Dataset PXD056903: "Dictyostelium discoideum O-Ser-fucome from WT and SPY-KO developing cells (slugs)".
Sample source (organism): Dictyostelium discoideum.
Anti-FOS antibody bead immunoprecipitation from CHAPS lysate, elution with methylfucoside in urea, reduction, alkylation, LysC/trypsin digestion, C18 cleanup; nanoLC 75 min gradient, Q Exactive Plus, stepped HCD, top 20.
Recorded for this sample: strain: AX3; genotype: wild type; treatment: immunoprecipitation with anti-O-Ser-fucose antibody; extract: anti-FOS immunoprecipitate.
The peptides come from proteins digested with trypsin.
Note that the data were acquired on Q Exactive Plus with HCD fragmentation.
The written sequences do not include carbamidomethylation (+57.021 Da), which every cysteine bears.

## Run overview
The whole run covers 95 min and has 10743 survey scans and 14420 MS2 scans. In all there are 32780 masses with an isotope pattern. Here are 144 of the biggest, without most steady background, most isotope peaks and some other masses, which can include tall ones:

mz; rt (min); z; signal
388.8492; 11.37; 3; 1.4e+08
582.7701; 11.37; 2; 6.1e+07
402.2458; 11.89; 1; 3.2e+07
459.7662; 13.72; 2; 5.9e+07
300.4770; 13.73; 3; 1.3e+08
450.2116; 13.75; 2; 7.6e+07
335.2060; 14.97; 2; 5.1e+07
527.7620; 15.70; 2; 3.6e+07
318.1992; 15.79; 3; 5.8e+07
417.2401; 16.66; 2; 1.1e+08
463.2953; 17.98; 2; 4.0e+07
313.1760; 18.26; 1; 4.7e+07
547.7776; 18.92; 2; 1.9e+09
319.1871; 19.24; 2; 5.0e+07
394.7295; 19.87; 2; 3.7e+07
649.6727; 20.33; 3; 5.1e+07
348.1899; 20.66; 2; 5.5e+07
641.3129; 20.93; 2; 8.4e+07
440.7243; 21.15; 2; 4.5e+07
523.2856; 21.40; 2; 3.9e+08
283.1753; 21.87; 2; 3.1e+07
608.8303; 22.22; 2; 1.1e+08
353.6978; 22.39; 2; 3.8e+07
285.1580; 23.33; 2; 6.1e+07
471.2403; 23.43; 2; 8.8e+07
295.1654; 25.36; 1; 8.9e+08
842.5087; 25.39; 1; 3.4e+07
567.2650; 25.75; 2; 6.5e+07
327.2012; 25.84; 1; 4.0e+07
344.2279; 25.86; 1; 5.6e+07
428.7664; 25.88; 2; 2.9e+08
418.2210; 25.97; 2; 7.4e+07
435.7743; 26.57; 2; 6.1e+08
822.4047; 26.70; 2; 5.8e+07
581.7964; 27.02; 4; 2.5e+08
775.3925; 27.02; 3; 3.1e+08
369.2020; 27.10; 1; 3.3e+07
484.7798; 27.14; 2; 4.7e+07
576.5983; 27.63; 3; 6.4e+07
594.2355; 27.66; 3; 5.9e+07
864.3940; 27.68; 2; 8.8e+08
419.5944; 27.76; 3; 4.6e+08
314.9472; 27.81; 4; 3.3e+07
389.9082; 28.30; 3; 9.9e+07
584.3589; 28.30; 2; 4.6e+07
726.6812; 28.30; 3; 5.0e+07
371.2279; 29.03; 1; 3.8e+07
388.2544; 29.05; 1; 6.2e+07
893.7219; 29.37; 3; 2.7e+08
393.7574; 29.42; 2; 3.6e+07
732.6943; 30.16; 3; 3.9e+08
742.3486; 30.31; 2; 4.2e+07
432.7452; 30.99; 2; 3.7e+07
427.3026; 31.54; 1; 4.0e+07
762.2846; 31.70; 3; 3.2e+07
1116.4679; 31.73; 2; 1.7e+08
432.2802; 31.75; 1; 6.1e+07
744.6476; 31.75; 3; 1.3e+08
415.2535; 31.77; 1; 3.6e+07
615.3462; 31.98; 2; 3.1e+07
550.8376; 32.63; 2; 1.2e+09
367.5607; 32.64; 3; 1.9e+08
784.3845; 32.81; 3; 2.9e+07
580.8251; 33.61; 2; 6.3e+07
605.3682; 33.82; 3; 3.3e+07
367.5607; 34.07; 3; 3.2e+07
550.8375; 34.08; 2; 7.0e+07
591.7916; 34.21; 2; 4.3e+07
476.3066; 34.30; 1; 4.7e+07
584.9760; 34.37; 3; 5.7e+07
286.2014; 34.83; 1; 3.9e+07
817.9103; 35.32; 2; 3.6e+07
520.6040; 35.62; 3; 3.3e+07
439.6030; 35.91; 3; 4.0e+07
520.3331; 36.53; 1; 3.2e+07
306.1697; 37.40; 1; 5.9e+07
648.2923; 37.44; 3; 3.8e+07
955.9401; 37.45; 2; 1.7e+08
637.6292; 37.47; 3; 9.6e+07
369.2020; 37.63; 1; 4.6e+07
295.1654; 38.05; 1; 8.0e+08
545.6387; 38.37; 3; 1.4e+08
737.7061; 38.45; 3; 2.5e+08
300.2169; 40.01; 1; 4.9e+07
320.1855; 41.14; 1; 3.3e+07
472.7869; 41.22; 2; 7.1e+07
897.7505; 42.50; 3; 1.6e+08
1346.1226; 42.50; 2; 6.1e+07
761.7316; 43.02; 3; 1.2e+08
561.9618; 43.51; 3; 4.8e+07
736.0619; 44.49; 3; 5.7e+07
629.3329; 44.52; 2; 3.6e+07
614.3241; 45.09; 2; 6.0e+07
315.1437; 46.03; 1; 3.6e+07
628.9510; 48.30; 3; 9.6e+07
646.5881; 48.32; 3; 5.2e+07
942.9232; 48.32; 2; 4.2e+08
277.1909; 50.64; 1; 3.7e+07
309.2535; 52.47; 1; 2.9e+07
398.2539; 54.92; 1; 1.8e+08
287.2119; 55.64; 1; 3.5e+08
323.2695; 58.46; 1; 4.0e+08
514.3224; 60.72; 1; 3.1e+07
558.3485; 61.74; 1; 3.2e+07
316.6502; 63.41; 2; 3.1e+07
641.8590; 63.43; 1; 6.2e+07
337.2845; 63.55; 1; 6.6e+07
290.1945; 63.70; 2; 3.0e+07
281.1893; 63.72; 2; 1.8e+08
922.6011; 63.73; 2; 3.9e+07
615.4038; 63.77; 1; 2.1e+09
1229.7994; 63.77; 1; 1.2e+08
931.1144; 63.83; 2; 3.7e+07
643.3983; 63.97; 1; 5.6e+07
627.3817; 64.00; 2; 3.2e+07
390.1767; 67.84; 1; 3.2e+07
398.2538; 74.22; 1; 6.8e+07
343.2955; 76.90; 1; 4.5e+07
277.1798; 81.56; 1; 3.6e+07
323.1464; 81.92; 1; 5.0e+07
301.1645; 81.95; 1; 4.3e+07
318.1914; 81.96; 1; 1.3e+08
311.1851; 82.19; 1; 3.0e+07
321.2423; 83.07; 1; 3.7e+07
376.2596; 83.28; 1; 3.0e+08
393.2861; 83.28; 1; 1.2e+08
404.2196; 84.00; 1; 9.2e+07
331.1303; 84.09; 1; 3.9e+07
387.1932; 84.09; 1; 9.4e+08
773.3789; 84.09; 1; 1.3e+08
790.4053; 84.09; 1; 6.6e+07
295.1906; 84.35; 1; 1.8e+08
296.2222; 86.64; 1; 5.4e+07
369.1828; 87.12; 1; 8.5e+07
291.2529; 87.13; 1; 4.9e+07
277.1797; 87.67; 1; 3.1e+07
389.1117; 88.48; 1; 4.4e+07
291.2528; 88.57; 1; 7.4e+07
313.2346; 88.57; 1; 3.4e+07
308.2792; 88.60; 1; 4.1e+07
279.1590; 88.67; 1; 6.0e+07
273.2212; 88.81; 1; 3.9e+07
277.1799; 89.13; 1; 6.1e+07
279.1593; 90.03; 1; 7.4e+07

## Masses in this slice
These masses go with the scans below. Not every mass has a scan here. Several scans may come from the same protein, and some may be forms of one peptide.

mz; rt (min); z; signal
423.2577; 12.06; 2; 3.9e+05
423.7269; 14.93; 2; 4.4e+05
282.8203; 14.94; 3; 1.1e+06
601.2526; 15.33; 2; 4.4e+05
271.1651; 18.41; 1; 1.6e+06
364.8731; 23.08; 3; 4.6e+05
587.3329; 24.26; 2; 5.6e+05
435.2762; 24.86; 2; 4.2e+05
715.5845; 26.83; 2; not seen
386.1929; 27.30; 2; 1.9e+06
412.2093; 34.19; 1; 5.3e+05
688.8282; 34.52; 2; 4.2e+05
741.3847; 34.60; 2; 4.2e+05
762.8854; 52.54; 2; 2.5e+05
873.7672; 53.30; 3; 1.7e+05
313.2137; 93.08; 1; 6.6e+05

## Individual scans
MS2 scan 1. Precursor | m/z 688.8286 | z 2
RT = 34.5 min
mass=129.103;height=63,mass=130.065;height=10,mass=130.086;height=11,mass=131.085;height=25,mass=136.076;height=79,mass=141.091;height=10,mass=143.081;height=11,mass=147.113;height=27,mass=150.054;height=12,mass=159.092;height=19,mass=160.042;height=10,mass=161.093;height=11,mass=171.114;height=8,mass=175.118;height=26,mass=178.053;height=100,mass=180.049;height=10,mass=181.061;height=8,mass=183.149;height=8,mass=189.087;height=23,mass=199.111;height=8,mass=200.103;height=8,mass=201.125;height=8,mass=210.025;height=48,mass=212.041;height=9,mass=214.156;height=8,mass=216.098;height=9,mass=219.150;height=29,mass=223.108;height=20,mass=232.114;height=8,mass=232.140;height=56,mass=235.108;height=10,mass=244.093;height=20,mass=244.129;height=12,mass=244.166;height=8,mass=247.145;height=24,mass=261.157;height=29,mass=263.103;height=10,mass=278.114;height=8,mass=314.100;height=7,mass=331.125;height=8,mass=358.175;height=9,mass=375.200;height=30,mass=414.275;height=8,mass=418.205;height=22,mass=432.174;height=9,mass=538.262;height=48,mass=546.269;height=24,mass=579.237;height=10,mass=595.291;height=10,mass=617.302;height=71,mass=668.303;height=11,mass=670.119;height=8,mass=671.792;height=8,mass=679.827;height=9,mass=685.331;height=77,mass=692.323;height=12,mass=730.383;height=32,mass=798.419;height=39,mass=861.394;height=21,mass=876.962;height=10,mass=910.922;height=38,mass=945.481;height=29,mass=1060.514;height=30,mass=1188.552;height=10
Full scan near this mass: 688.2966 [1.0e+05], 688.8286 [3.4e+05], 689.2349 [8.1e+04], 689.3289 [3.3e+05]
Peak annotations:
- 147.113: y1+ +K
- 261.157: y2+ +N
- 375.200: y3+ +N
- 538.262: y4+ +Y
- 685.331: y5+ +F
- 798.419: y6+ +I
- 945.481: y7+ +F
- 1060.514: y8+ +D
- 1188.552: y9+ +Q
- 189.087: b2+ +TS
- 432.174: b4+ +QD
- 579.237: b5+ +F
- 692.323: b6+ +I
- 129.103: y1-H2O+
- 130.086: y1-NH3+
- 244.129: y2-NH3+
- 358.175: y3-NH3+
- 668.303: y5-NH3+
- 161.093: a2+
- 679.827: prec-H2O++
- 331.125: int. SQD
- 136.076: imm(Y)
First choice: TSQDFIFYNNK - 0.99
From: cAMP-binding protein 1 (capA-1, P19198)

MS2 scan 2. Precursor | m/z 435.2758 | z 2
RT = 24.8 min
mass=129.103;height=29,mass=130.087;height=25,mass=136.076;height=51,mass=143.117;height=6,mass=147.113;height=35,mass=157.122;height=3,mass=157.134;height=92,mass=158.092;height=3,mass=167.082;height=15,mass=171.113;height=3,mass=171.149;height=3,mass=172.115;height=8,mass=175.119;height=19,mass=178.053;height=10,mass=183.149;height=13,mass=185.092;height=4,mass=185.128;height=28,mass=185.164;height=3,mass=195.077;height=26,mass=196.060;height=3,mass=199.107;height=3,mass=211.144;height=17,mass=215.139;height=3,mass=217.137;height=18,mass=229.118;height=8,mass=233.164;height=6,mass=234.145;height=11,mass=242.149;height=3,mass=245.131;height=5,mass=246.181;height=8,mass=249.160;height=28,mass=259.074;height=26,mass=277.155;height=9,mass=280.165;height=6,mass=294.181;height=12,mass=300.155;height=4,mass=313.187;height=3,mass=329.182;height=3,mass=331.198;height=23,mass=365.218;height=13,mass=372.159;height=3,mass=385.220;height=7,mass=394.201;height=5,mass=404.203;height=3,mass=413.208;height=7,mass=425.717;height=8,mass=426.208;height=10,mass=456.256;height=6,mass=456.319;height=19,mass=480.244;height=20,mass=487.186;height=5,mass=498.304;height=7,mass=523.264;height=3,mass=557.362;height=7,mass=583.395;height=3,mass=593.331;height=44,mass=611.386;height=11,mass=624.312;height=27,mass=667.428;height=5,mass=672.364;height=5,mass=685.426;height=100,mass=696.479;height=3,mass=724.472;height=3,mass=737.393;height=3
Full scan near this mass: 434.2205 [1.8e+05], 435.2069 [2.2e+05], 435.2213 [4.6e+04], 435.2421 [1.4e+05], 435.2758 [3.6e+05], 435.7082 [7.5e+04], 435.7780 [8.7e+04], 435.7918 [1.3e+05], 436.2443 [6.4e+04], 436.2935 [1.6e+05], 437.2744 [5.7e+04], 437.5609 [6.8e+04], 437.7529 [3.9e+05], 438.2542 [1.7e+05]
Peak annotations:
- 147.113: y1+ +K
- 246.181: y2+ +V
- 456.319: y4+ +PL
- 557.362: y5+ +T
- 685.426: y7+ +GA
- 185.128: b2+ +AI
- 242.149: b3+ +G
- 313.187: b4+ +A
- 129.103: y1-H2O+
- 130.087: y1-NH3+
- 157.134: a2+
First choice: AIGATPLVK - 0.98
From: T-complex protein 1 subunit theta (cct8, Q552J0)

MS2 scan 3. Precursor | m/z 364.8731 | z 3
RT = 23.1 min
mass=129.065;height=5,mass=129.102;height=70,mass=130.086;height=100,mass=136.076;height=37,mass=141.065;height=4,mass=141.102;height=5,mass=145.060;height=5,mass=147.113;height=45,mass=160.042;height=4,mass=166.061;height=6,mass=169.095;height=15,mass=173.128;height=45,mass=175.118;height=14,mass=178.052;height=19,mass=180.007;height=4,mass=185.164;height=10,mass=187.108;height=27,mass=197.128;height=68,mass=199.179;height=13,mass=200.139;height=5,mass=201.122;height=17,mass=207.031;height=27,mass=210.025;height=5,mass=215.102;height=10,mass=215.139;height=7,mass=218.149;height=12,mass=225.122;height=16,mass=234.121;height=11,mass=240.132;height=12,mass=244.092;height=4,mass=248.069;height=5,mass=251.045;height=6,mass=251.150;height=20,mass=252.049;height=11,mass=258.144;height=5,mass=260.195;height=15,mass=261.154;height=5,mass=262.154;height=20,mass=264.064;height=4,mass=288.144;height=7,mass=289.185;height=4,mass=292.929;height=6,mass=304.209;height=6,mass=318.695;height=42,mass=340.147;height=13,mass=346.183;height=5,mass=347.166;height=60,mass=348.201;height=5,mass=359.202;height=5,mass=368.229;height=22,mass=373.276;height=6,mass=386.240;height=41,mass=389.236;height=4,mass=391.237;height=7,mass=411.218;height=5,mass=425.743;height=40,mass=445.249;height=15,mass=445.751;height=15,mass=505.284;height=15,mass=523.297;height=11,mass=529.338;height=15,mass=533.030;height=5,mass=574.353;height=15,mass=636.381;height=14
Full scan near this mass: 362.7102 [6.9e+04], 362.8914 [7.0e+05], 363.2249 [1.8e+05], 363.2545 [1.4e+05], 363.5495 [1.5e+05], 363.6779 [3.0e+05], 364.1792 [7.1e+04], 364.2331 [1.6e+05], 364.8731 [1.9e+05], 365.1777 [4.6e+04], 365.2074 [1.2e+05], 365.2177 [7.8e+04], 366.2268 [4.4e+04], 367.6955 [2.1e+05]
Peak annotations:
- 147.113: y1+ +K
- 218.149: y2+ +A
- 289.185: y3+ +A
- 386.240: y4+ +P
- 523.297: y5+ +H
- 262.154: y5++
- 636.381: y6+ +I
- 318.695: y6++
- 368.229: y7++ +V
- 425.743: y8++ +D
- 129.102: y1-H2O+
- 130.086: y1-NH3+
- 200.139: y2-H2O+
- 201.122: y2-NH3+
- 225.122: b2-H2O+
- 340.147: b3-H2O+
- 215.139: a2+
- 359.202: prec-NH3+++
- 240.132: int. PAA
- 348.201: int. IHP
First choice: ELDVIHPAAK - 0.99
From: T-complex protein 1 subunit theta (cct8, Q552J0)

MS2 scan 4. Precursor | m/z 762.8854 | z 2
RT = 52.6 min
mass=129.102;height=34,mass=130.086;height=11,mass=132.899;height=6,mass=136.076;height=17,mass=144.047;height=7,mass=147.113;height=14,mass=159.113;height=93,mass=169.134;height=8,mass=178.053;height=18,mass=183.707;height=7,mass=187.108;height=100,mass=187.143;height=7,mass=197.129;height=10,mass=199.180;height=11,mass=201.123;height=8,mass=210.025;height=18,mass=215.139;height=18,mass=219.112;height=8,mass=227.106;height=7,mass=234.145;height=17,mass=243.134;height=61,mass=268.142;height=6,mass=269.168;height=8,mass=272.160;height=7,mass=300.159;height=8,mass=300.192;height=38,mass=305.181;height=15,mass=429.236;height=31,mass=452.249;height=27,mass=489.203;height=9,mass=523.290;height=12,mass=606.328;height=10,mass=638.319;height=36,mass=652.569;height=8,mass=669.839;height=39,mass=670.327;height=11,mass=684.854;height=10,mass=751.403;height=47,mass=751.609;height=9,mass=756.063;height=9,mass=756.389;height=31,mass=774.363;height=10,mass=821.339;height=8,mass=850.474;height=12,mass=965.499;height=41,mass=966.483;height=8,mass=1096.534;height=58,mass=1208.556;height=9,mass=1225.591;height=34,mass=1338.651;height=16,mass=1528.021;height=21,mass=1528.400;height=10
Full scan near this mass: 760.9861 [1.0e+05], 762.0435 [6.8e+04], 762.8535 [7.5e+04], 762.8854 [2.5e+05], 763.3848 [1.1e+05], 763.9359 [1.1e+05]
Peak annotations:
- 147.113: y1+ +K
- 234.145: y2+ +S
- 305.181: y3+ +A
- 452.249: y4+ +F
- 523.290: y5+ +A
- 638.319: y6+ +D
- 751.403: y7+ +L
- 850.474: y8+ +V
- 965.499: y9+ +D
- 1096.534: y10+ +M
- 1225.591: y11+ +E
- 1338.651: y12+ +L
- 669.839: y12++
- 187.108: b2+ +SV
- 300.192: b3+ +L
- 429.236: b4+ +E
- 774.363: b7+ +MDV
- 129.102: y1-H2O+
- 130.086: y1-NH3+
- 1208.556: y11-NH3+
- 159.113: a2+
- 215.139: int. LE-CO
- 219.112: int. AF
- 243.134: int. LE
- 300.159: int. LDA
- 489.203: int. LEMD
First choice: SVLEMDVLDAFASK - 0.99
From: T-complex protein 1 subunit theta (cct8, Q552J0)

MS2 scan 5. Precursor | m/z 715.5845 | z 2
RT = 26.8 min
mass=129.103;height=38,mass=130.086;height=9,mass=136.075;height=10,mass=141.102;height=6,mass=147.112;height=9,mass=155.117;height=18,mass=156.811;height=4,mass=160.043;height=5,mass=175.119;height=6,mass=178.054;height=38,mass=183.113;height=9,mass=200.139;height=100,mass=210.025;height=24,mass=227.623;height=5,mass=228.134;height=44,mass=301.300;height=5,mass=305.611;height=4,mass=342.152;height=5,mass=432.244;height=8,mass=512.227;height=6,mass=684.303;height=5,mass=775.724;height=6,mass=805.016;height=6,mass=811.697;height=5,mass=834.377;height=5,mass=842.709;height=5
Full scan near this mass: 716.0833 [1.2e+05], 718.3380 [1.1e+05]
Peak annotations: none
First choice: no confident match

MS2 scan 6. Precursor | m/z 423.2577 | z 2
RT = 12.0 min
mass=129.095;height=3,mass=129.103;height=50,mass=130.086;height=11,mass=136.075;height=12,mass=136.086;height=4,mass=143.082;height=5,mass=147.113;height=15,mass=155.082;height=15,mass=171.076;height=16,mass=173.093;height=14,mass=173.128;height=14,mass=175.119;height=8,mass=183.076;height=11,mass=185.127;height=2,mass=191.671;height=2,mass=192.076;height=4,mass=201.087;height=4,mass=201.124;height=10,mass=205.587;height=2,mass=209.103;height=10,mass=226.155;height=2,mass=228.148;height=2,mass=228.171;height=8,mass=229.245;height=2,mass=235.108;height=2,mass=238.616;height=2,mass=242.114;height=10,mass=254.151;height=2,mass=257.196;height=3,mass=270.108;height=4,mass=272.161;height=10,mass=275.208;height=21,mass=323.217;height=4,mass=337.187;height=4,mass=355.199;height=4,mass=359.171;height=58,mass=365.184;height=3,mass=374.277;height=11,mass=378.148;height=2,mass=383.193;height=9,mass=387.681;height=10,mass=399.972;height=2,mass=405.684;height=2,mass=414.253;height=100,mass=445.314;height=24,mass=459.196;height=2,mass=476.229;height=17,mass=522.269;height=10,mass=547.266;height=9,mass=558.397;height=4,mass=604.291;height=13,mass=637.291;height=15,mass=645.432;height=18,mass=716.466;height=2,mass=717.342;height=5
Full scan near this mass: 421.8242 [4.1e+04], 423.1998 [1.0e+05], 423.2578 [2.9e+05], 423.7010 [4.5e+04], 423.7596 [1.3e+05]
Peak annotations:
- 147.113: y1+ +K
- 275.208: y2+ +K
- 374.277: y3+ +V
- 445.314: y4+ +A
- 558.397: y5+ +L
- 645.432: y6+ +S
- 323.217: y6++
- 716.466: y7+ +A
- 201.087: b2+ +EA
- 129.103: y1-H2O+
- 130.086: y1-NH3+
- 257.196: y2-H2O+
- 183.076: b2-H2O+
- 270.108: b3-H2O+
- 383.193: b4-H2O+
- 173.093: a2+
- 414.253: prec-H2O++
- 173.128: int. SL-CO
- 185.127: int. LA
- 201.124: int. SL
- 228.171: int. VK
- 254.151: int. ASL-H2O
- 272.161: int. ASL
First choice: EASLAVKK - 0.99
From: Large ribosomal subunit protein eL37 (rpl37, Q54MG6)

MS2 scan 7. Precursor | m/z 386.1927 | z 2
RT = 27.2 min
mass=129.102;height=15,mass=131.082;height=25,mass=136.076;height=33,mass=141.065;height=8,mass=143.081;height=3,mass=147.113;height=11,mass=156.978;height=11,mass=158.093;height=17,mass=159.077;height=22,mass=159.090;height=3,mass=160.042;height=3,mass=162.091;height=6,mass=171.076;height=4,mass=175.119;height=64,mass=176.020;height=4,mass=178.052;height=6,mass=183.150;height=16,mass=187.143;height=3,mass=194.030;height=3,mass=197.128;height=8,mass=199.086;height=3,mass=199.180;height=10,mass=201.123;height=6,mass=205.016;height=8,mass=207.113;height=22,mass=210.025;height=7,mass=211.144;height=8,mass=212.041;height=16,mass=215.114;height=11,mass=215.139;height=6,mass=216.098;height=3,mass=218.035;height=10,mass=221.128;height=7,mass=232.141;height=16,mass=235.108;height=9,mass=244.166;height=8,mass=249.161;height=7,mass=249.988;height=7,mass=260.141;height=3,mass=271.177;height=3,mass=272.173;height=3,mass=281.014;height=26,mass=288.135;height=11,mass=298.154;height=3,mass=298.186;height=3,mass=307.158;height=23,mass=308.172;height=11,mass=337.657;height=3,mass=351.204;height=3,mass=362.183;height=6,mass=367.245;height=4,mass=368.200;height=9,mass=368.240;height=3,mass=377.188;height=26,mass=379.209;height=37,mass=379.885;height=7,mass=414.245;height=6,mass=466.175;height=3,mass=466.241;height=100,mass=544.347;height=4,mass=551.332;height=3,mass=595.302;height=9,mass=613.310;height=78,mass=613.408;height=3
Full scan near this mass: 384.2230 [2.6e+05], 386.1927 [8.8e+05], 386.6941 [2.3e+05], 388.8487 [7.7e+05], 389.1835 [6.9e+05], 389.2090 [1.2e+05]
Peak annotations:
- 175.119: y1+ +R
- 232.141: y2+ +G
- 379.209: y3+ +F
- 466.241: y4+ +S
- 613.310: y5+ +F
- 307.158: y5++
- 159.077: b2+ +GT
- 158.093: y1-NH3+
- 215.114: y2-NH3+
- 362.183: y3-NH3+
- 595.302: y5-H2O+
- 298.154: y5-H2O++
- 141.065: b2-H2O+
- 288.135: b3-H2O+
- 131.082: a2+
- 377.188: prec-H2O++
- 207.113: int. FS-CO
- 235.108: int. FS
First choice: GTFSFGR - 0.85
From: Large ribosomal subunit protein eL37 (rpl37, Q54MG6)

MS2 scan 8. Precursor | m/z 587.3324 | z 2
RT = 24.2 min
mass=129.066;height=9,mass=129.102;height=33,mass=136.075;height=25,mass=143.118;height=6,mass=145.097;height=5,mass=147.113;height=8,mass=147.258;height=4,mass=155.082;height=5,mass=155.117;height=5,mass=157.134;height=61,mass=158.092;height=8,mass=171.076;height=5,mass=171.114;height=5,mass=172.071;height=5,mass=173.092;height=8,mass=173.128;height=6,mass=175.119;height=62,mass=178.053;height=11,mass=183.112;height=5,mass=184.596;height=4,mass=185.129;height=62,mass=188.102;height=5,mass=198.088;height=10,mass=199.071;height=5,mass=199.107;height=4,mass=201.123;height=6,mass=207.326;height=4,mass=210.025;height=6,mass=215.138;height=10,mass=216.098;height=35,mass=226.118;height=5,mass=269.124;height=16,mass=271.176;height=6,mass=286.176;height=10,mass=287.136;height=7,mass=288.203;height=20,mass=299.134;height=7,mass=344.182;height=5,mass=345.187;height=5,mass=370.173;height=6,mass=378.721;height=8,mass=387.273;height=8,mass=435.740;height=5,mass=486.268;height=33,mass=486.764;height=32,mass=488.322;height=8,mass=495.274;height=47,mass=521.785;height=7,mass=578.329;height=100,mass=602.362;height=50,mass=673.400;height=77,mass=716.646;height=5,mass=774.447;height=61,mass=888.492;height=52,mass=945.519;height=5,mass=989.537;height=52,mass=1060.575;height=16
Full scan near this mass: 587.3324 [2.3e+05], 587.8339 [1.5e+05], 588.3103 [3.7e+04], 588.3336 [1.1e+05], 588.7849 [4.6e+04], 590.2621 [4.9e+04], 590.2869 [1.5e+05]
Peak annotations:
- 175.119: y1+ +R
- 288.203: y2+ +L
- 387.273: y3+ +V
- 488.322: y4+ +T
- 602.362: y5+ +N
- 673.400: y6+ +A
- 774.447: y7+ +T
- 888.492: y8+ +N
- 989.537: y9+ +T
- 495.274: y9++
- 1060.575: y10+ +A
- 185.129: b2+ +LA
- 286.176: b3+ +T
- 158.092: y1-NH3+
- 271.176: y2-NH3+
- 378.721: y7-H2O++
- 435.740: y8-H2O++
- 486.268: y9-H2O++
- 486.764: y9-NH3++
- 521.785: y10-H2O++
- 157.134: a2+
- 578.329: prec-H2O++
- 145.097: int. AT-CO
- 155.082: int. AT-H2O
- 173.092: int. AT
- 173.128: int. TV-CO
- 183.112: int. TV-H2O
- 188.102: int. TN-CO
- 198.088: int. TN-H2O
- 201.123: int. TV
- 216.098: int. TN
- 269.124: int. ATN-H2O
- 287.136: int. ATN
First choice: LATNTANTVLR - 0.99
From: T-complex protein 1 subunit theta (cct8, Q552J0)

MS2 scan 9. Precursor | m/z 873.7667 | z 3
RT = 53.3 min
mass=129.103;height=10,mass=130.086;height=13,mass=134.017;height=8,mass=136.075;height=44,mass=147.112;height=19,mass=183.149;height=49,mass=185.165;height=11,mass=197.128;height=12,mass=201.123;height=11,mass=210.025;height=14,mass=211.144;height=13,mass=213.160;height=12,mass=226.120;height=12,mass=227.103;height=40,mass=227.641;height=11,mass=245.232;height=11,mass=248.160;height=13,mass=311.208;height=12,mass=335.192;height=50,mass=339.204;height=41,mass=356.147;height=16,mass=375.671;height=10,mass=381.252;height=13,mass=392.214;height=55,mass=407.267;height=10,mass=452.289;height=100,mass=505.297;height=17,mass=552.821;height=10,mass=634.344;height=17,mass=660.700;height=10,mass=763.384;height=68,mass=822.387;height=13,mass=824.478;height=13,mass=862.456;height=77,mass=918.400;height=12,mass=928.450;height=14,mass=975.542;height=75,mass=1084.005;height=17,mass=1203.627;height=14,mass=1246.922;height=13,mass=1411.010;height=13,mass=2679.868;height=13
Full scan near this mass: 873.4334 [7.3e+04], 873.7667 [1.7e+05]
Peak annotations:
- 147.112: y1+ +K
- 248.160: y2+ +T
- 335.192: y3+ +S
- 392.214: y4+ +G
- 505.297: y5+ +I
- 634.344: y6+ +E
- 763.384: y7+ +E
- 862.456: y8+ +V
- 975.542: y9+ +L
- 1203.627: y11+ +EV
- 1084.005: y19++
- 339.204: b4+
- 452.289: b5+ +I
- 129.103: y1-H2O+
- 130.086: y1-NH3+
- 311.208: a4+
- 183.149: int. PI-CO
- 185.165: int. VL-CO
- 211.144: int. PI
- 213.160: int. VL
- 226.120: int. GAP
- 227.103: int. PE
- 356.147: int. PEE
- 136.075: imm(Y)
First choice: LGAPIPEELGYCDEVLVEEIGSTK isolated at M+1 - 0.98
From: T-complex protein 1 subunit theta (cct8, Q552J0)

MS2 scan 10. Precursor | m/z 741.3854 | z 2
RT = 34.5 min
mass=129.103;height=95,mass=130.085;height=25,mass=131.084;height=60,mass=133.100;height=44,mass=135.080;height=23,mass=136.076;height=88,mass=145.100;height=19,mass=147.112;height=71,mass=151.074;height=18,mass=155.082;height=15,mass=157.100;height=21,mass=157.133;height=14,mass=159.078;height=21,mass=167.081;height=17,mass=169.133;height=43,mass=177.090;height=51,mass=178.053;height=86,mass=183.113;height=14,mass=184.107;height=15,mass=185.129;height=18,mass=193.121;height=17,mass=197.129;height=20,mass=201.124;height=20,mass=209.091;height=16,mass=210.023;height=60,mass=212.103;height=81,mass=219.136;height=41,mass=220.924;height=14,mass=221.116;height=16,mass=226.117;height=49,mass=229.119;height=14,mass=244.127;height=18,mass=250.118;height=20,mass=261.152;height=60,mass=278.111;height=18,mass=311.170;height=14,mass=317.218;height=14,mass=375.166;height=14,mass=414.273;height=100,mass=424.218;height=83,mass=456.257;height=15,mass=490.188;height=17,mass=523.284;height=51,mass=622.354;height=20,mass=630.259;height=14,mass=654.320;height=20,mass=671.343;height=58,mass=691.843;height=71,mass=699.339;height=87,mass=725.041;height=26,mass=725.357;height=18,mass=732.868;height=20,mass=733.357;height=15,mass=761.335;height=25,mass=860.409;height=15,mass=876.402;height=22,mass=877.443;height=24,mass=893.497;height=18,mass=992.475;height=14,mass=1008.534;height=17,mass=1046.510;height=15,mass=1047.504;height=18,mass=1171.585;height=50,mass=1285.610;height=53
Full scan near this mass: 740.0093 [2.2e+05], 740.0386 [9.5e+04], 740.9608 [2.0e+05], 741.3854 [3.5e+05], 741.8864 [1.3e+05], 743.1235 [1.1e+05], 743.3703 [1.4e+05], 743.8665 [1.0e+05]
Peak annotations:
- 147.112: y1+ +K
- 261.152: y2+ +N
- 424.218: y3+ +Y
- 523.284: y4+ +V
- 622.354: y5+ +V
- 893.497: y8+ +SAL
- 1008.534: y9+ +D
- 1171.585: y10+ +Y
- 1285.610: y11+ +N
- 691.843: y12++ +P
- 197.129: b2+ +VP
- 311.170: b3+ +N
- 860.409: b8+
- 129.103: y1-H2O+
- 130.085: y1-NH3+
- 244.127: y2-NH3+
- 169.133: a2+
- 732.868: prec-NH3++
- 375.166: int. PNY
- 490.188: int. PNYD
- 136.076: imm(Y)
First choice: VPNYDSALVVYNK - 0.99
From: ATP synthase F(1) complex subunit gamma, mitochondrial (atp5f1c, Q54DF1)

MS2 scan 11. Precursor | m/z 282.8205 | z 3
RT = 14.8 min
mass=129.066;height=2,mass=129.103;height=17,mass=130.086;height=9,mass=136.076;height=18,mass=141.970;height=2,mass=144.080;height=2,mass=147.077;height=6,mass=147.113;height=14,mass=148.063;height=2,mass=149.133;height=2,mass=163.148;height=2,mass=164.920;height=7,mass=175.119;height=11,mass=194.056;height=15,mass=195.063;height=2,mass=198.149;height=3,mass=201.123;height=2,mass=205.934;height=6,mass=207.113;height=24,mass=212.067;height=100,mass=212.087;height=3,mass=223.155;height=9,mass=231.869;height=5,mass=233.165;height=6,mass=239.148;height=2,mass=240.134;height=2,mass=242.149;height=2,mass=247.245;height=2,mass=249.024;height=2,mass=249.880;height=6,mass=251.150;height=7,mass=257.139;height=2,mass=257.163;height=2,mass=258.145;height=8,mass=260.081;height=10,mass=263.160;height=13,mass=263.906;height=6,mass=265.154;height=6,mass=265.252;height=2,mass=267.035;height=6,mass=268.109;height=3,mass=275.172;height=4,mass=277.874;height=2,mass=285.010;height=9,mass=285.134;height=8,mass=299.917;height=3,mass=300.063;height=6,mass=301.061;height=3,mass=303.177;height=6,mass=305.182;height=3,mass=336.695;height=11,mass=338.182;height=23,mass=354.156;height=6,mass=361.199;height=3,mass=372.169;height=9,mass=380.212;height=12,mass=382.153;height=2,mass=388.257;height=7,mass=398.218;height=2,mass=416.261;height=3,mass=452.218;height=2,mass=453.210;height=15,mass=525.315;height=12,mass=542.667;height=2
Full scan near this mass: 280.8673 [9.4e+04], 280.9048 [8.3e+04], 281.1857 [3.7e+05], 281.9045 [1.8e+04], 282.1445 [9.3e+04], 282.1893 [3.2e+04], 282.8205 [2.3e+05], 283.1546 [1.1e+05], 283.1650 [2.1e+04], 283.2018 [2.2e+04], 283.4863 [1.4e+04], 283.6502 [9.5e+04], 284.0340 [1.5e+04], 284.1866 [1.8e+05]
Peak annotations:
- 147.113: y1+ +K
- 275.172: y2+ +Q
- 388.257: y3+ +I
- 525.315: y4+ +H
- 263.160: y4++
- 336.695: y5++ +F
- 380.212: y6++ +S
- 129.103: y1-H2O+
- 130.086: y1-NH3+
- 257.163: y2-H2O+
- 258.145: y2-NH3+
- 147.077: a2+
First choice: SSFHIQK - 0.99
From: Large ribosomal subunit protein eL37 (rpl37, Q54MG6)

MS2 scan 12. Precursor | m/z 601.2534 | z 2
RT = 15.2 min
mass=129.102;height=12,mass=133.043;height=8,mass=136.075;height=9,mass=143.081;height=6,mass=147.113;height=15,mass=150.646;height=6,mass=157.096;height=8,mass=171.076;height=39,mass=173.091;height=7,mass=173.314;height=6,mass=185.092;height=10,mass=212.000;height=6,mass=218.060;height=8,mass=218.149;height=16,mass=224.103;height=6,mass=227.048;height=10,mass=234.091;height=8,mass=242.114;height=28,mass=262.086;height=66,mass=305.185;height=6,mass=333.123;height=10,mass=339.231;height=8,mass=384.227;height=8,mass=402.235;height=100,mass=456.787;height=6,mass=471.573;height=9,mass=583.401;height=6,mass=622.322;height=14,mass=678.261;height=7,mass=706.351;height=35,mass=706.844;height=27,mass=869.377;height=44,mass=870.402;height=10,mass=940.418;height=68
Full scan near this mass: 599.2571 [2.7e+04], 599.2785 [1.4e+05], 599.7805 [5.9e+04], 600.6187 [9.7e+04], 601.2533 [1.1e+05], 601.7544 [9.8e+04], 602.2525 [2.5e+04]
Peak annotations:
- 147.113: y1+ +K
- 218.149: y2+ +A
- 305.185: y3+ +S
- 402.235: y4+ +P
- 622.322: y6+ +GY
- 869.377: y8+ +SC
- 940.418: y9+ +A
- 262.086: b2+ +TC
- 333.123: b3+ +A
- 129.102: y1-H2O+
- 384.227: y4-H2O+
- 234.091: a2+
- 157.096: int. PS-CO
- 185.092: int. PS
- 218.060: int. CG
- 133.043: imm(C(cam))
- 136.075: imm(Y)
First choice: TCASCGYPSAK - 0.99
From: Large ribosomal subunit protein eL37 (rpl37, Q54MG6)

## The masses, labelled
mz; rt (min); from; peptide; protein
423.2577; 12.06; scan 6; EASLAVKK; rpl37
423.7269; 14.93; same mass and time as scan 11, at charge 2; SSFHIQK; rpl37
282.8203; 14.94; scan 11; SSFHIQK; rpl37
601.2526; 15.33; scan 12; TCASCGYPSAK; rpl37
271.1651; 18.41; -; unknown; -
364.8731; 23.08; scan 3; ELDVIHPAAK; cct8
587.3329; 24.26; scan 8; LATNTANTVLR; cct8
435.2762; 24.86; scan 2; AIGATPLVK; cct8
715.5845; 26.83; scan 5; unknown; -
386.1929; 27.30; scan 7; GTFSFGR; rpl37
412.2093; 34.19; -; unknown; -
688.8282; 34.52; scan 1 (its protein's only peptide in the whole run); TSQDFIFYNNK; capA-1 (rests on one peptide)
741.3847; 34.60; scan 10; VPNYDSALVVYNK; atp5f1c
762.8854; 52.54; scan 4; SVLEMDVLDAFASK; cct8
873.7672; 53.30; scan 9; LGAPIPEELGYCDEVLVEEIGSTK isolated at M+1; cct8
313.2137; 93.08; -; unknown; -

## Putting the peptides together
- Scans 2, 3, 4, 8 and 9: 5 peptides of T-complex protein 1 subunit theta (cct8, Q552J0). These scans cover residues 68-77, 321-353, 483-496 and 502-512 of its 537 residues.
- Scans 6, 7, 11 and 12: 4 peptides of Large ribosomal subunit protein eL37 (rpl37, Q54MG6). These scans cover residues 4-10, 25-31, 33-43 and 80-87 of its 91 residues.